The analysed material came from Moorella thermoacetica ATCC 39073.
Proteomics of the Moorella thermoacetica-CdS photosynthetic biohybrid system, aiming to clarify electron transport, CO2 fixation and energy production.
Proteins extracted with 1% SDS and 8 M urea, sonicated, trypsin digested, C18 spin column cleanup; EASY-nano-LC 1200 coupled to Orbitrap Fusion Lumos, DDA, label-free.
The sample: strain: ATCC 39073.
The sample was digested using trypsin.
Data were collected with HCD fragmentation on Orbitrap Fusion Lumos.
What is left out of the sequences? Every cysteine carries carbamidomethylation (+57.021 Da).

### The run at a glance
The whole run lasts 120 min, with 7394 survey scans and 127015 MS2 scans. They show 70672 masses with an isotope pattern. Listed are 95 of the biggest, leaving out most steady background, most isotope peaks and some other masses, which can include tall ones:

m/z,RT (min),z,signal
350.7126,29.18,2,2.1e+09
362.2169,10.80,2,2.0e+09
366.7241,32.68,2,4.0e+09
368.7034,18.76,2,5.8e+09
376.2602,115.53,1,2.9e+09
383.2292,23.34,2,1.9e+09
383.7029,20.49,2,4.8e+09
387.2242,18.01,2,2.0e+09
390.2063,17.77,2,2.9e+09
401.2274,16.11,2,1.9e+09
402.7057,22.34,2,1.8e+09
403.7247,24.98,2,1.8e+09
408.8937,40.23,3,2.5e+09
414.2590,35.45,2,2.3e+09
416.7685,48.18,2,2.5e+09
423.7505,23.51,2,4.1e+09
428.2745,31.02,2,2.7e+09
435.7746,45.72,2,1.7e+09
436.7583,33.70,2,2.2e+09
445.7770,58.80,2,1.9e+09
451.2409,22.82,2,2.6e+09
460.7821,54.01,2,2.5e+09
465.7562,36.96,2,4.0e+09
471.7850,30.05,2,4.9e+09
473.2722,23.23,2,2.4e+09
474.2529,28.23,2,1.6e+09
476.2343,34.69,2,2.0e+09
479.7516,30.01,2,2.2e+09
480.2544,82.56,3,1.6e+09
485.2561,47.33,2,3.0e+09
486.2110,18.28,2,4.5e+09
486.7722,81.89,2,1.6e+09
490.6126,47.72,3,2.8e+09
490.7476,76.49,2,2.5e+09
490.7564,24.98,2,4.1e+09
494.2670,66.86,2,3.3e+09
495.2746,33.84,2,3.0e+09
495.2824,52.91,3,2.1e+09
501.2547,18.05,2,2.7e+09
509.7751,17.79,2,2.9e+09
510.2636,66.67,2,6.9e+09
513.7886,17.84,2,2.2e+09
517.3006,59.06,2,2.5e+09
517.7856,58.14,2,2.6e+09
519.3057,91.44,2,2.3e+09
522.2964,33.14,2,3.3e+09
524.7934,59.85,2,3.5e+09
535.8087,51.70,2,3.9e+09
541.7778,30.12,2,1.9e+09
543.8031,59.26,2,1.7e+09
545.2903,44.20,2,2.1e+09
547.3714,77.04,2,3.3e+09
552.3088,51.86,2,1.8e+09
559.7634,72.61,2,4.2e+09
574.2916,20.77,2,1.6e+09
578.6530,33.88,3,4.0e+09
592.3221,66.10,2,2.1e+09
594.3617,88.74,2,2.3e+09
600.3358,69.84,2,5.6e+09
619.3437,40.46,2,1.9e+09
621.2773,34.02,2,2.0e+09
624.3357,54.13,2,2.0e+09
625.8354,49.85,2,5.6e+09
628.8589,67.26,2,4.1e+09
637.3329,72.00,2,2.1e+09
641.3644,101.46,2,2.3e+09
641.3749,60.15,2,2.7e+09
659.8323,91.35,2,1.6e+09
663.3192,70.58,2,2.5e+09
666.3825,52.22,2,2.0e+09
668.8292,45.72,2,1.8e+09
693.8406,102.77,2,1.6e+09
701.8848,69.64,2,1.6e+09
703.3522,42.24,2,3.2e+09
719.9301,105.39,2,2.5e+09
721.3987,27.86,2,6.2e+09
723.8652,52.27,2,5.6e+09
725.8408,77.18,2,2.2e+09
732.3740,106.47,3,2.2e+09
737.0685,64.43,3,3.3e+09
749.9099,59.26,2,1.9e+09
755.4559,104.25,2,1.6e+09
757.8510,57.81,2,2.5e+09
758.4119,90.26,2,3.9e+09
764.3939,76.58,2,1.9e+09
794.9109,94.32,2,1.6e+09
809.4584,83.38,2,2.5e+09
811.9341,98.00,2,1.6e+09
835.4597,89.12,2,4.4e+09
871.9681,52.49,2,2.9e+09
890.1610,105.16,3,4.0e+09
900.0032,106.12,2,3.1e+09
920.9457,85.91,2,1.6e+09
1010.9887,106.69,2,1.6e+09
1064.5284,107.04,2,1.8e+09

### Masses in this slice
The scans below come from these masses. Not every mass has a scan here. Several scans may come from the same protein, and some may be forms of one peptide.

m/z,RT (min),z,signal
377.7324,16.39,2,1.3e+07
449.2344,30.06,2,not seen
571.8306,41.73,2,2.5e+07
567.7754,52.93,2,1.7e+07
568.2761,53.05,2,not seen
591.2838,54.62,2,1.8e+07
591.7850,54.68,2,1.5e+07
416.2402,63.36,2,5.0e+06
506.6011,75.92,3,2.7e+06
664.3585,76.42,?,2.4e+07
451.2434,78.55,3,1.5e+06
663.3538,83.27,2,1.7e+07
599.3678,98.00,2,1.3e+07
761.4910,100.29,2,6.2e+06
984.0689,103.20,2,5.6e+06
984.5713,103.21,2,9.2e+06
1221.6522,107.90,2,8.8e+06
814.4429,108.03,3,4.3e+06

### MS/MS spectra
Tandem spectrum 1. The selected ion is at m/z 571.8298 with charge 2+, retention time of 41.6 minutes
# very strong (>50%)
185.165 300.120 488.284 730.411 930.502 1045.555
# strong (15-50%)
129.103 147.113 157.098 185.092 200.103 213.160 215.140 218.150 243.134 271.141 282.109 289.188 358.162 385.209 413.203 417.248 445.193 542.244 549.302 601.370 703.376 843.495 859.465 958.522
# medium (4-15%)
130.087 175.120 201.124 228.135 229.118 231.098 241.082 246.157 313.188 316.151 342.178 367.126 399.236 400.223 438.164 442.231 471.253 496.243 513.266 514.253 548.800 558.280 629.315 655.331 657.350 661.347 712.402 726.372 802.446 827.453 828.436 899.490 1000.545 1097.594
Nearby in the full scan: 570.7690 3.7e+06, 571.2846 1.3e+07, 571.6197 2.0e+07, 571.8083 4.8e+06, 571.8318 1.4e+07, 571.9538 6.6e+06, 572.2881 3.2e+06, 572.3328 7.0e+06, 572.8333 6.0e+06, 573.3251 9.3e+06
Potential peptides:
* LVAGVTNLEAR | high
From: PDZ domain-containing protein (Moth_1323, Q2RIV3)
Explained peaks: 175.12 = y1, 185.17 = a2, 213.16 = b2, 228.14 = int VAG, 246.16 = y2, 471.25 = y4-NH3, 488.28 = y4, 703.38 = y6, 802.45 = y7, 859.47 = y8, 930.50 = y9

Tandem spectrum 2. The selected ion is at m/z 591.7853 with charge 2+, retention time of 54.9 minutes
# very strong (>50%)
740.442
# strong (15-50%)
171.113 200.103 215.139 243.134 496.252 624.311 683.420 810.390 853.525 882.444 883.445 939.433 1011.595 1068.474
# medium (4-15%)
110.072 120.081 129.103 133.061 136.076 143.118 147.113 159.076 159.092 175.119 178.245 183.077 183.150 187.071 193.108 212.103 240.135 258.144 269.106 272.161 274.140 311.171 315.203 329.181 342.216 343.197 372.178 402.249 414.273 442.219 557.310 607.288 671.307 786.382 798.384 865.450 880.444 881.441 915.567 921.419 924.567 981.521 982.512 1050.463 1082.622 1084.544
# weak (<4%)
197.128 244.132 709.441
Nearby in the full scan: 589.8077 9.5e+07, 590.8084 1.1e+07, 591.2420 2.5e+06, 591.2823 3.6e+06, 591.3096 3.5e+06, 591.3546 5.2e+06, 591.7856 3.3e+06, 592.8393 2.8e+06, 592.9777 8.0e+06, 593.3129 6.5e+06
Potential peptides:
* IEEWQSSFR picked at isotope +1 | high
From: PDZ domain-containing protein (Moth_1323, Q2RIV3)
Explained peaks: 120.08 = Imm-F, 159.09 = Imm-W, 175.12 = y1, 215.14 = a2, 243.13 = b2, 372.18 = b3, 496.25 = y4, 607.29 = y5-NH3, 624.31 = y5, 810.39 = y6, 921.42 = y7-H2O, 939.43 = y7, 1050.46 = y8-H2O, 1068.47 = y8

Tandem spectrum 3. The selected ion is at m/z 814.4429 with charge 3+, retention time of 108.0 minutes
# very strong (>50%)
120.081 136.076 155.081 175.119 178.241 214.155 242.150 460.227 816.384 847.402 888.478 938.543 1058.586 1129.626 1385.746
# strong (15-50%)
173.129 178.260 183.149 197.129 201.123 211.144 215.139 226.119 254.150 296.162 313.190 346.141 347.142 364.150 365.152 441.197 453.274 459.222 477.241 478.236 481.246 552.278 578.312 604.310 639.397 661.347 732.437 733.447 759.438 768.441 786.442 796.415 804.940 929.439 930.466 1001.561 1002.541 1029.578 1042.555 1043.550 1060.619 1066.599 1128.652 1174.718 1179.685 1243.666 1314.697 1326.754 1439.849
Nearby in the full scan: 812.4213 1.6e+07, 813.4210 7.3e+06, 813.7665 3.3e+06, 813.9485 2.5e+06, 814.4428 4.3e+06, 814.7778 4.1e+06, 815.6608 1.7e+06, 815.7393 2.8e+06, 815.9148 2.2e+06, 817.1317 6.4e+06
Potential peptides:
* VTVAGLLTGQDLLAELGEAASWAR | low
From: PDZ domain-containing protein (Moth_1323, Q2RIV3), if the peptide is right
Explained peaks: 173.13 = a2, 175.12 = y1, 201.12 = b2, 661.35 = y6, 847.40 = y8
Probably mixed in: QIAANAGLEGSVIVER/2 at m/z 813.95, with 242.15 = b2, 313.19 = b3, 759.44 = y7, 888.48 = y8, 1001.56 = y9, 1058.59 = y10, 1129.63 = y11, 1243.67 = y12, 1314.70 = y13, 1385.75 = y14

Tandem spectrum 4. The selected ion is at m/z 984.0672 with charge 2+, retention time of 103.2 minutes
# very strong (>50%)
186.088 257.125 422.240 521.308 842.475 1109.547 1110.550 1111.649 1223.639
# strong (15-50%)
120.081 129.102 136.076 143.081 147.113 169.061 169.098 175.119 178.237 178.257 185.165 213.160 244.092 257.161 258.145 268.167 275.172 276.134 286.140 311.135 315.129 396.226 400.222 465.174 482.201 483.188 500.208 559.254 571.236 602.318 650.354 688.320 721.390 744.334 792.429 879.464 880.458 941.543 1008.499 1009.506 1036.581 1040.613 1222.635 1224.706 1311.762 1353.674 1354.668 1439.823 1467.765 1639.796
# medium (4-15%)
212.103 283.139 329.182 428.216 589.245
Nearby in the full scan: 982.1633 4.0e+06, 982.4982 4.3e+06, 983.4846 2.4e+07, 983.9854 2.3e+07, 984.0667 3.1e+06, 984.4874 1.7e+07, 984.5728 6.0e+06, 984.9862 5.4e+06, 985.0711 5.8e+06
Potential peptides:
* LFPAVQSIAVVPVGLTAER | fairly high
From: PDZ domain-containing protein (Moth_1323, Q2RIV3)
Explained peaks: 120.08 = Imm-F, 175.12 = y1, 842.48 = y8, 941.54 = y9, 1040.61 = y10, 1111.65 = y11, 1311.76 = y13, 1439.82 = y14
Probably mixed in: GQAAGDLMITESAAEVFQK/2 at m/z 983.48, with 147.11 = y1, 186.09 = b2, 257.13 = b3, 275.17 = y2, 422.24 = y3, 500.21 = b6, 521.31 = y4, 650.35 = y5, 721.39 = y6, 744.33 = b8, 792.43 = y7, 879.46 = y8, 1008.50 = y9, 1109.55 = y10, 1222.64 = y11, 1353.67 = y12

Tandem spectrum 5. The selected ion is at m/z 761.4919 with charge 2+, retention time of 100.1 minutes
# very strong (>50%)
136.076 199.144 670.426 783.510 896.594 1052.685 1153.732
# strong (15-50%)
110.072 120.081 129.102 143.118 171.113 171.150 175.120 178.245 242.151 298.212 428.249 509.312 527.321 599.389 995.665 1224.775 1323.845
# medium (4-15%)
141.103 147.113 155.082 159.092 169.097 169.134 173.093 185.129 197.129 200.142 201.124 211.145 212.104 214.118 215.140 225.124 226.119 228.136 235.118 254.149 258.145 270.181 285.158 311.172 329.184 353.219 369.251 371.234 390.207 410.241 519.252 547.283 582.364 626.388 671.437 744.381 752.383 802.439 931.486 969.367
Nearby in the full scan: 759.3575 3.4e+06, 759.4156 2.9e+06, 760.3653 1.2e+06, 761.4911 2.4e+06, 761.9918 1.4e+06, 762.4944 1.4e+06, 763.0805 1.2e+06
Potential peptides:
* VVVATGVLIAPLLTR | high
From: PDZ domain-containing protein (Moth_1323, Q2RIV3)
Explained peaks: 141.10 = int AP-CO, 143.12 = int VA-CO, 155.08 = int AT-H2O, 169.10 = int AP, 171.11 = int VA, 171.15 = a2, 173.09 = int AT, 175.12 = y1, 185.13 = int IA, 197.13 = int LT-H2O, 199.14 = b2, 211.15 = int PL, 215.14 = int LT, 258.15 = int TGV, 270.18 = int VVA, 298.21 = b3, 329.18 = int VATG, 369.25 = b4, 509.31 = b6-H2O, 527.32 = b6, 582.36 = y5-NH3, 599.39 = y5, 626.39 = b7, 670.43 = y6, 783.51 = y7, 896.59 = y8, 995.67 = y9, 1052.69 = y10, 1153.73 = y11, 1224.78 = y12, 1323.85 = y13

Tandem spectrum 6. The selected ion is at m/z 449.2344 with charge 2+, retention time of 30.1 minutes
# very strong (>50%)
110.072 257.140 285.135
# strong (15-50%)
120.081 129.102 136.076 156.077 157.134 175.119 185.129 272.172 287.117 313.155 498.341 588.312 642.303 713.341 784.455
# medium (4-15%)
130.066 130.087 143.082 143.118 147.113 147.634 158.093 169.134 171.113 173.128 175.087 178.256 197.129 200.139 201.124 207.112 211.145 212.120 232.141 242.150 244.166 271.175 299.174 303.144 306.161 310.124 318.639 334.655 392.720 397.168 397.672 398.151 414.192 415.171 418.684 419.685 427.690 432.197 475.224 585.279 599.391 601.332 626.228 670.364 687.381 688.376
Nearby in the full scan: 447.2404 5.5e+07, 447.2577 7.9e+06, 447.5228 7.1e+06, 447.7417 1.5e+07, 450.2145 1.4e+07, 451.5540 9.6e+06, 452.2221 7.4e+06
Potential peptides:
* LAAGGIQMH | high
From: PDZ domain-containing protein (Moth_1323, Q2RIV3)
Explained peaks: 110.07 = Imm-H, 156.08 = y1, 157.13 = a2, 185.13 = b2, 287.12 = y2, 299.17 = int GIQ, 397.17 = y3-H2O, 398.15 = y3-NH3, 415.17 = y3, 585.28 = y5, 642.30 = y6, 713.34 = y7

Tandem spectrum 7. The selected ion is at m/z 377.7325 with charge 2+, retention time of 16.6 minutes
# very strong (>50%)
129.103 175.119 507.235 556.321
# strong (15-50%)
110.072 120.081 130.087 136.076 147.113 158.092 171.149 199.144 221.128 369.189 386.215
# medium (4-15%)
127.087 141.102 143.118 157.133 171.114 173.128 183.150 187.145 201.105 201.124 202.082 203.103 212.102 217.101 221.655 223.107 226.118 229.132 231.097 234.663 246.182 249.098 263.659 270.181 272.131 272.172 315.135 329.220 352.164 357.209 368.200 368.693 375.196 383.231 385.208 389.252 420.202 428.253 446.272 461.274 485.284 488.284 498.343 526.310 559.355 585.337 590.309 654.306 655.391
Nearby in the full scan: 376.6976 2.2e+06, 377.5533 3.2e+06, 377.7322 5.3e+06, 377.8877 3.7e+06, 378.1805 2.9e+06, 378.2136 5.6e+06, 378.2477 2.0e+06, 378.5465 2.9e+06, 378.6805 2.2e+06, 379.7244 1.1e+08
Potential peptides:
* VVAVPNR | high
From: PDZ domain-containing protein (Moth_1323, Q2RIV3)
Explained peaks: 158.09 = y1-NH3, 171.15 = a2, 175.12 = y1, 199.14 = b2, 270.18 = b3, 369.19 = y3-NH3, 386.22 = y3, 485.28 = y4, 556.32 = y5, 655.39 = y6

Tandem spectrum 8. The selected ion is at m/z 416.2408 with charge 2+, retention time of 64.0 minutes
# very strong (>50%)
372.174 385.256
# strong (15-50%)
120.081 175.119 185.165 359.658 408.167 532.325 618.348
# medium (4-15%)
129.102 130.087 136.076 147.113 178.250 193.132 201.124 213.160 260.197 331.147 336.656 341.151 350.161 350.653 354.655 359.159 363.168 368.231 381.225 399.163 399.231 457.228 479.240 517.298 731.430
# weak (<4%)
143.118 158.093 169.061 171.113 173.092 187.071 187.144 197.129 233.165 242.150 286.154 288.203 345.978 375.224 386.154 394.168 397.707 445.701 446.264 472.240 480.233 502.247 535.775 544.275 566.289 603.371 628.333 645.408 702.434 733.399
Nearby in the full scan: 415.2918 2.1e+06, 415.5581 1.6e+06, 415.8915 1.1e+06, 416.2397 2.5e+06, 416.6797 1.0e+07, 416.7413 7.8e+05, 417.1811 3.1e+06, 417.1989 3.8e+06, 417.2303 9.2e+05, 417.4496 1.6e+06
Potential peptides:
* EGLFPLR | high
From: PDZ domain-containing protein (Moth_1323, Q2RIV3)
Explained peaks: 120.08 = Imm-F, 158.09 = y1-NH3, 169.06 = b2-H2O, 175.12 = y1, 187.07 = b2, 288.20 = y2, 368.23 = y3-NH3, 385.26 = y3, 532.33 = y4, 544.28 = b5, 645.41 = y5, 702.43 = y6

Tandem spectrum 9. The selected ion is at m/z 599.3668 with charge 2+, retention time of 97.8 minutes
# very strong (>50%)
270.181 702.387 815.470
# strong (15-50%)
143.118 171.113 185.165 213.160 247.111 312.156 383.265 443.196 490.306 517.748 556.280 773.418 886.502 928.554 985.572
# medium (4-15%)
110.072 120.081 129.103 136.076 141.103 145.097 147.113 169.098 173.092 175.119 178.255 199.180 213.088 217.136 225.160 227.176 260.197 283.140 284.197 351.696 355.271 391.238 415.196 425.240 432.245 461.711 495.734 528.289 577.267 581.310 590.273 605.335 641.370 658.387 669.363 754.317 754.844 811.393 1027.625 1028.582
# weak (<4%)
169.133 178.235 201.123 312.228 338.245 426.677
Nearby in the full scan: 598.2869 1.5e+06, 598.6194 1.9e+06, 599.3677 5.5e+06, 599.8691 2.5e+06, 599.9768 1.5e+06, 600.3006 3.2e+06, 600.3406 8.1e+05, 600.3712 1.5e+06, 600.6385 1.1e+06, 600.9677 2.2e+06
Potential peptides:
* GLVILPDVMLK | high
From: PDZ domain-containing protein (Moth_1323, Q2RIV3)
Explained peaks: 129.10 = y1-H2O, 143.12 = a2, 147.11 = y1, 171.11 = b2, 185.17 = int LV-CO, 199.18 = int IL-CO, 213.09 = int PD, 213.16 = int LV, 227.18 = int IL, 260.20 = y2, 270.18 = b3, 312.16 = int PDV, 351.70 = y6^2, 355.27 = a4, 383.27 = b4, 391.24 = y3, 425.24 = int LPDV, 443.20 = int PDVM, 490.31 = y4, 556.28 = int PDVML, 605.34 = y5, 702.39 = y6, 815.47 = y7, 928.55 = y8, 1027.63 = y9

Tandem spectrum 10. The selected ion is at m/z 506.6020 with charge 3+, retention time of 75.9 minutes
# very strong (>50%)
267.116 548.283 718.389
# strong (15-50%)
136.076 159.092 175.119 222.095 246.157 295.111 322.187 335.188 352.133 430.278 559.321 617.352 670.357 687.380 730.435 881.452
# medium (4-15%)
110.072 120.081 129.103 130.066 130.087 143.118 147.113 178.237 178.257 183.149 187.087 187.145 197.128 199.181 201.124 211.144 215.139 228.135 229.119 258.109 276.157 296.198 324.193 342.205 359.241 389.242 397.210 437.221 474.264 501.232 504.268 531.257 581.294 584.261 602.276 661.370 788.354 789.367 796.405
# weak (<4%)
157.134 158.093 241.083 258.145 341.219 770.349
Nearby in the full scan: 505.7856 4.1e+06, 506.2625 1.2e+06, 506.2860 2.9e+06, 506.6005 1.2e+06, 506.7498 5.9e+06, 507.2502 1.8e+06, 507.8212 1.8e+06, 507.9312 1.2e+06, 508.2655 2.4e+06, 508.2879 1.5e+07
Potential peptides:
* KADGETWLLDIEK | high
From: PDZ domain-containing protein (Moth_1323, Q2RIV3)
Explained peaks: 129.10 = y1-H2O, 130.09 = y1-NH3, 147.11 = y1, 159.09 = Imm-W, 258.15 = y2-H2O, 276.16 = y2, 389.24 = y3, 501.23 = b5, 504.27 = y4, 602.28 = b6, 617.35 = y5, 730.44 = y6, 770.35 = b7-H2O, 788.35 = b7

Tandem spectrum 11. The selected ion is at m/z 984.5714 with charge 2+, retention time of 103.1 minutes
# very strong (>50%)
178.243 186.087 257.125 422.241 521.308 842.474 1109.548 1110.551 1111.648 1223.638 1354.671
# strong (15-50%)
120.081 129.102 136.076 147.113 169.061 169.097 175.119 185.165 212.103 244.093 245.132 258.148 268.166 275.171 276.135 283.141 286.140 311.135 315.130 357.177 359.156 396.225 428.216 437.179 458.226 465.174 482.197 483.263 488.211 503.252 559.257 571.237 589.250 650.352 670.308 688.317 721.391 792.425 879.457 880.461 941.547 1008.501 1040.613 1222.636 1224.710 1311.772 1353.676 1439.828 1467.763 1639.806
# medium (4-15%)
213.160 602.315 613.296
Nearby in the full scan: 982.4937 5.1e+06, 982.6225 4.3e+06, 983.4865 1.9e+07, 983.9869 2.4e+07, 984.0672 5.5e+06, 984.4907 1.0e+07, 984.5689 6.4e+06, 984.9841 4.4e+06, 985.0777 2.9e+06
Potential peptides:
* LFPAVQSIAVVPVGLTAER picked at isotope +1 | fairly high
From: PDZ domain-containing protein (Moth_1323, Q2RIV3)
Explained peaks: 120.08 = Imm-F, 175.12 = y1, 842.47 = y8, 941.55 = y9, 1040.61 = y10, 1111.65 = y11, 1311.77 = y13, 1439.83 = y14

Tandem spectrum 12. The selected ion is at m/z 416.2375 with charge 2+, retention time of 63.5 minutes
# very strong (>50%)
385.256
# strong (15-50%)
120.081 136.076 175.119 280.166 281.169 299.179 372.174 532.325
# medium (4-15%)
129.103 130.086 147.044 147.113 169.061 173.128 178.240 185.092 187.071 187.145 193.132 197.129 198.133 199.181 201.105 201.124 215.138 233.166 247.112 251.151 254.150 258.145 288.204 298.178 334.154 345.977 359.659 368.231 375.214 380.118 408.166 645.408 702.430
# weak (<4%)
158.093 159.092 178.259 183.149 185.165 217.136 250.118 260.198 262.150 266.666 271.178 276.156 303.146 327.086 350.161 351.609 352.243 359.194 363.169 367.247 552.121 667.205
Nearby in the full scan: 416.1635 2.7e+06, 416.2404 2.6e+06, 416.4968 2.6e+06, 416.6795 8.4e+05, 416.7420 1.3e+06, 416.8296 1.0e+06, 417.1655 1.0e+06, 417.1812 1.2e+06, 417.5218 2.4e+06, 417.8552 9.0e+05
The same precursor as scan 8. The peaks in common include that scan's b2, y1, y2, y3, y4, y5 and y6.
Potential peptides:
* EGLFPLR | fairly high
From: PDZ domain-containing protein (Moth_1323, Q2RIV3)
Explained peaks: 120.08 = Imm-F, 158.09 = y1-NH3, 169.06 = b2-H2O, 175.12 = y1, 187.07 = b2, 266.67 = y4^2, 271.18 = y2-NH3, 288.20 = y2, 367.25 = y3-H2O, 368.23 = y3-NH3, 385.26 = y3, 532.33 = y4, 645.41 = y5, 702.43 = y6

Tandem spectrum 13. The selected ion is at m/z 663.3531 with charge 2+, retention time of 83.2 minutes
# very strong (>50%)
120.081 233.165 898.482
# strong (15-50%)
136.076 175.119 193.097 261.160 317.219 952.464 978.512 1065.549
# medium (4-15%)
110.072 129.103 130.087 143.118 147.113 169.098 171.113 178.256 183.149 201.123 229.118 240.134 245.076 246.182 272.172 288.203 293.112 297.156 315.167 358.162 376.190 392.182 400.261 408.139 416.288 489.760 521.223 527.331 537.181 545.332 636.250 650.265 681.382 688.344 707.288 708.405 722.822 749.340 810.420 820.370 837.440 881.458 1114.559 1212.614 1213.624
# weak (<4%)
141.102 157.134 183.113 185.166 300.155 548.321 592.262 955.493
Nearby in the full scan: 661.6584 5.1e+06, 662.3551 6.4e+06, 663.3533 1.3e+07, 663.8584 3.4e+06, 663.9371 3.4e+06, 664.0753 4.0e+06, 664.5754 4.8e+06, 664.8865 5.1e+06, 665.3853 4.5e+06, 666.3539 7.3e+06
Potential peptides:
* LFLDEYEVAVK | high
From: PDZ domain-containing protein (Moth_1323, Q2RIV3)
Explained peaks: 120.08 = Imm-F, 129.10 = y1-H2O, 130.09 = y1-NH3, 136.08 = Imm-Y, 143.12 = int VA-CO, 147.11 = y1, 171.11 = int VA, 201.12 = int LD-CO, 229.12 = int LD, 233.17 = a2, 245.08 = int DE, 246.18 = y2, 261.16 = b2, 293.11 = int EY, 300.16 = int EVA, 317.22 = y3, 358.16 = int LDE, 376.19 = int FLD, 392.18 = int YEV, 408.14 = int DEY, 416.29 = y4, 521.22 = int LDEY, 537.18 = int DEYE, 545.33 = y5, 837.44 = y7, 952.46 = y8, 1065.55 = y9, 1212.61 = y10, 1213.62 = y10 iso1
Probably mixed in: GYNVLHPM[Oxidation]GWDAFGLPAENAAIHR/4 at m/z 663.83, with 175.12 = y1, 681.38 = y6, 810.42 = y7, 881.46 = y8, 978.51 = y9

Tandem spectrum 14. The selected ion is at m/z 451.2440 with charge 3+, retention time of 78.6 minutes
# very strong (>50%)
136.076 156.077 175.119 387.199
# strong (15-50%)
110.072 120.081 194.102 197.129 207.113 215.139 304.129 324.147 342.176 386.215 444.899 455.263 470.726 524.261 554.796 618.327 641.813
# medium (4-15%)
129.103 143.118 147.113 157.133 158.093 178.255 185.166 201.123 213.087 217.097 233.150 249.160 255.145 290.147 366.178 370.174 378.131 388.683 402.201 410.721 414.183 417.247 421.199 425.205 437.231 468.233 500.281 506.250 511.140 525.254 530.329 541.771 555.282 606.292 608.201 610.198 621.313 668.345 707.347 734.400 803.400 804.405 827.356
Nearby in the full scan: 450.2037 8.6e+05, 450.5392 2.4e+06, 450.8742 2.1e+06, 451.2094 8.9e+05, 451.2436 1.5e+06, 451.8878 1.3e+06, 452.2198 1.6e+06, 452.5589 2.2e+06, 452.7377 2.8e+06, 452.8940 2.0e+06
Potential peptides:
* WHLSPLYISVH | high
From: PDZ domain-containing protein (Moth_1323, Q2RIV3)
Explained peaks: 110.07 = Imm-H, 136.08 = Imm-Y, 156.08 = y1, 255.15 = y2, 324.15 = b2, 342.18 = y3, 437.23 = b3, 455.26 = y4, 506.25 = b4-H2O, 524.26 = b4, 618.33 = y5, 621.31 = b5, 734.40 = b6

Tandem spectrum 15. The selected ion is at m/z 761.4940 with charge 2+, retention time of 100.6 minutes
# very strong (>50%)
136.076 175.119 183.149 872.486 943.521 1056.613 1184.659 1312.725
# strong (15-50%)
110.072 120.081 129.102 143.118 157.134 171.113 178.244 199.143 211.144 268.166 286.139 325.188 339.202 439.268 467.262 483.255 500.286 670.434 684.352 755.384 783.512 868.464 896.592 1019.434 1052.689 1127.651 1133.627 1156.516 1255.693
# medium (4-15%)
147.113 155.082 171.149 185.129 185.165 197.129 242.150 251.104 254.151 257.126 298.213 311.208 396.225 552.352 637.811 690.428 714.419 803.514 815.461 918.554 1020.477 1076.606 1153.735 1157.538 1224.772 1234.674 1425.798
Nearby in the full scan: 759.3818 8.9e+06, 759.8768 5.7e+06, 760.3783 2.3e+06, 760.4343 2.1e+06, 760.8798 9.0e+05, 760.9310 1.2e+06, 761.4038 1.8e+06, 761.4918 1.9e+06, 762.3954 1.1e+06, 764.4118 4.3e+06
Same precursor as scan 5. The peaks in common include that scan's b3, y1, y6, y7, y8, y10, y11 and y12.
Potential peptides:
* VVVATGVLIAPLLTR | fairly high
From: PDZ domain-containing protein (Moth_1323, Q2RIV3)
Explained peaks: 171.15 = a2, 175.12 = y1, 199.14 = b2, 298.21 = b3, 670.43 = y6, 783.51 = y7, 896.59 = y8, 1052.69 = y10, 1153.74 = y11, 1224.77 = y12

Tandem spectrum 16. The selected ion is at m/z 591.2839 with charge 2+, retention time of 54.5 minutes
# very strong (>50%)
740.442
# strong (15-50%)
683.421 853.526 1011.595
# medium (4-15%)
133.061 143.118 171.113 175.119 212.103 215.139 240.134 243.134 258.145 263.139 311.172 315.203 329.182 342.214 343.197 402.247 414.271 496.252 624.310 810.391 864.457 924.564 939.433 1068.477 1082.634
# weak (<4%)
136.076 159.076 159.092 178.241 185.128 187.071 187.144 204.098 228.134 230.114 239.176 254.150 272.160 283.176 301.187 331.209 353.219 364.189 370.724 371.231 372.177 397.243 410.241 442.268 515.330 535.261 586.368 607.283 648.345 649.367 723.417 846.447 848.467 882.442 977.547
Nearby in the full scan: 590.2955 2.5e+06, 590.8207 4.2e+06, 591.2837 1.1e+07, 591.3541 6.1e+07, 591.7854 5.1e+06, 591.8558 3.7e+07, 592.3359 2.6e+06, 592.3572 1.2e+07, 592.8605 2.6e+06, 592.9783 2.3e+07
Potential peptides:
* IEEWQSSFR | fairly high
From: PDZ domain-containing protein (Moth_1323, Q2RIV3)
Explained peaks: 159.09 = Imm-W, 175.12 = y1, 215.14 = a2, 243.13 = b2, 372.18 = b3, 496.25 = y4, 607.28 = y5-NH3, 624.31 = y5, 810.39 = y6, 939.43 = y7, 1068.48 = y8
Probably mixed in: VASALGPALAGVR/2 at m/z 591.35, with 171.11 = b2, 258.15 = b3, 329.18 = b4, 331.21 = y3, 402.25 = y4, 442.27 = b5, 515.33 = y5, 586.37 = y6, 683.42 = y7, 740.44 = y8, 853.53 = y9, 924.56 = y10, 1011.60 = y11, 1082.63 = y12

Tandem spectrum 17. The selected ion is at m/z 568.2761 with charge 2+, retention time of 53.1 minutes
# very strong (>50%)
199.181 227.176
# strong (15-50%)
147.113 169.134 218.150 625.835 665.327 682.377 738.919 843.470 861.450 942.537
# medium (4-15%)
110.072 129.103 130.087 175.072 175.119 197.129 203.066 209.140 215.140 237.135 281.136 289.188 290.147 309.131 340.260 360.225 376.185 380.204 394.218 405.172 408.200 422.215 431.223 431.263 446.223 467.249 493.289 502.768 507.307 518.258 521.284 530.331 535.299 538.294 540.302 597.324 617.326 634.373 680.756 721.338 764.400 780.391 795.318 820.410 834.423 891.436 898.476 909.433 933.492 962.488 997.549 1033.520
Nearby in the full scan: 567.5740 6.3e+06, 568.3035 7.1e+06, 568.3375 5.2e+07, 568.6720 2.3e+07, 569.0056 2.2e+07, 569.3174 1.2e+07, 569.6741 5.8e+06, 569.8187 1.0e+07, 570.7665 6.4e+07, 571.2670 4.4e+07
Potential peptides:
* SDAPVFLDDR picked at isotope +1 | high
From: PDZ domain-containing protein (Moth_1323, Q2RIV3)
Explained peaks: 175.07 = a2, 175.12 = y1, 203.07 = b2, 290.15 = y2, 405.17 = y3, 431.22 = y7^2, 518.26 = y4, 665.33 = y5, 764.40 = y6, 861.45 = y7

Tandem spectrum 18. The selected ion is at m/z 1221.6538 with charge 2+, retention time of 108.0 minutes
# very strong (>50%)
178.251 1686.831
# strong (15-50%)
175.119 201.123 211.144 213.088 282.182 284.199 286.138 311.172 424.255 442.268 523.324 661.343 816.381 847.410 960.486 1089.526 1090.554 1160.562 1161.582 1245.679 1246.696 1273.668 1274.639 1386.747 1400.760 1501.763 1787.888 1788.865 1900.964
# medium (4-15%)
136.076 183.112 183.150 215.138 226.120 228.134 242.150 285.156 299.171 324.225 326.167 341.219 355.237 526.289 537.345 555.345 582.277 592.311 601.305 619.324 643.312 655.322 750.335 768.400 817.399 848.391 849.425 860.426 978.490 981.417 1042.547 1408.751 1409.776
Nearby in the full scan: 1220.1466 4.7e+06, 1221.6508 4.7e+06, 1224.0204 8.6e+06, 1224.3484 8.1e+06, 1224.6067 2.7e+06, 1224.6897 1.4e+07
Potential peptides:
* VTVAGLLTGQDLLAELGEAASWAR picked at isotope +1 | high
From: PDZ domain-containing protein (Moth_1323, Q2RIV3)
Explained peaks: 175.12 = y1, 183.11 = b2-H2O, 201.12 = b2, 228.13 = int VAG, 242.15 = int AGL, 282.18 = b3-H2O, 284.20 = int GLL, 341.22 = int VAGL, 523.32 = b6-H2O, 661.34 = y6, 847.41 = y8, 960.49 = y9, 1089.53 = y10, 1160.56 = y11, 1273.67 = y12, 1386.75 = y13, 1501.76 = y14, 1686.83 = y16, 1787.89 = y17, 1900.96 = y18

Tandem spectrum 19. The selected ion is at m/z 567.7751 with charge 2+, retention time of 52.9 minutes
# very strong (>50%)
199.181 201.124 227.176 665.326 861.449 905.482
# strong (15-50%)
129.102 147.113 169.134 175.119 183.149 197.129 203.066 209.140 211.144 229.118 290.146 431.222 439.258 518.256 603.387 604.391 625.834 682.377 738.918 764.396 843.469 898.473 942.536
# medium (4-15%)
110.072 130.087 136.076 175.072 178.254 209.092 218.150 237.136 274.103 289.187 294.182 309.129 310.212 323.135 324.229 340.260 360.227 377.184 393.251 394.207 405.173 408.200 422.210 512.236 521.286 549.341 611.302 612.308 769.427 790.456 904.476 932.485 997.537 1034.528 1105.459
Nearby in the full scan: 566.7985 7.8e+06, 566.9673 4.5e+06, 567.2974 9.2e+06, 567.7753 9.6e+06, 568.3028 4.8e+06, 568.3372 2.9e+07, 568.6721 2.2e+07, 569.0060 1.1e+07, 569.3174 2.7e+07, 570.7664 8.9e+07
Potential peptides:
* SDAPVFLDDR | high
From: PDZ domain-containing protein (Moth_1323, Q2RIV3)
Explained peaks: 175.07 = a2, 175.12 = y1, 203.07 = b2, 274.10 = b3, 290.15 = y2, 405.17 = y3, 431.22 = y7^2, 518.26 = y4, 665.33 = y5, 764.40 = y6, 861.45 = y7, 932.49 = y8
Probably mixed in: ILILGGGHVGQQVAAAAK/3 at m/z 568.34, with 147.11 = y1, 218.15 = y2, 227.18 = b2, 289.19 = y3, 340.26 = b3, 360.23 = y4, 843.47 = y9, 942.54 = y10

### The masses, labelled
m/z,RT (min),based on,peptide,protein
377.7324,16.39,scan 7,VVAVPNR,PDZ domain-containing protein (Q2RIV3)
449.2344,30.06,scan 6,LAAGGIQMH,PDZ domain-containing protein (Q2RIV3)
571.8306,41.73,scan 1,LVAGVTNLEAR,PDZ domain-containing protein (Q2RIV3)
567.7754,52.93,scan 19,SDAPVFLDDR,PDZ domain-containing protein (Q2RIV3)
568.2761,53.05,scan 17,SDAPVFLDDR picked at isotope +1,PDZ domain-containing protein (Q2RIV3)
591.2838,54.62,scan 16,IEEWQSSFR,PDZ domain-containing protein (Q2RIV3)
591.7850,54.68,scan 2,IEEWQSSFR picked at isotope +1,PDZ domain-containing protein (Q2RIV3)
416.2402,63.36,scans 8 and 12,EGLFPLR,PDZ domain-containing protein (Q2RIV3)
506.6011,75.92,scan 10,KADGETWLLDIEK,PDZ domain-containing protein (Q2RIV3)
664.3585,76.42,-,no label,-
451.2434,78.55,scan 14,WHLSPLYISVH,PDZ domain-containing protein (Q2RIV3)
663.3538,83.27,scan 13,LFLDEYEVAVK,PDZ domain-containing protein (Q2RIV3)
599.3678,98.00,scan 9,GLVILPDVMLK,PDZ domain-containing protein (Q2RIV3)
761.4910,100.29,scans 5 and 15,VVVATGVLIAPLLTR,PDZ domain-containing protein (Q2RIV3)
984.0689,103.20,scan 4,LFPAVQSIAVVPVGLTAER,PDZ domain-containing protein (Q2RIV3)
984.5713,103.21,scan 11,LFPAVQSIAVVPVGLTAER picked at isotope +1,PDZ domain-containing protein (Q2RIV3)
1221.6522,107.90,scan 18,VTVAGLLTGQDLLAELGEAASWAR picked at isotope +1,PDZ domain-containing protein (Q2RIV3)
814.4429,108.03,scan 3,VTVAGLLTGQDLLAELGEAASWAR (uncertain),"PDZ domain-containing protein (Q2RIV3), if the peptide is right"

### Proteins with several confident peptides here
- Scans 1, 2, 4, 5, 6, 7, 8, 9, 10, 11, 12, 13, 14, 15, 16, 17, 18 and 19: 13 peptides of PDZ domain-containing protein (Moth_1323, Q2RIV3). These scans cover residues 57-69, 143-153, 179-187, 212-237, 251-259, 302-312, 324-338, 343-360, 366-389 and 393-413 of its 443 residues. Scan 3 may belong here too.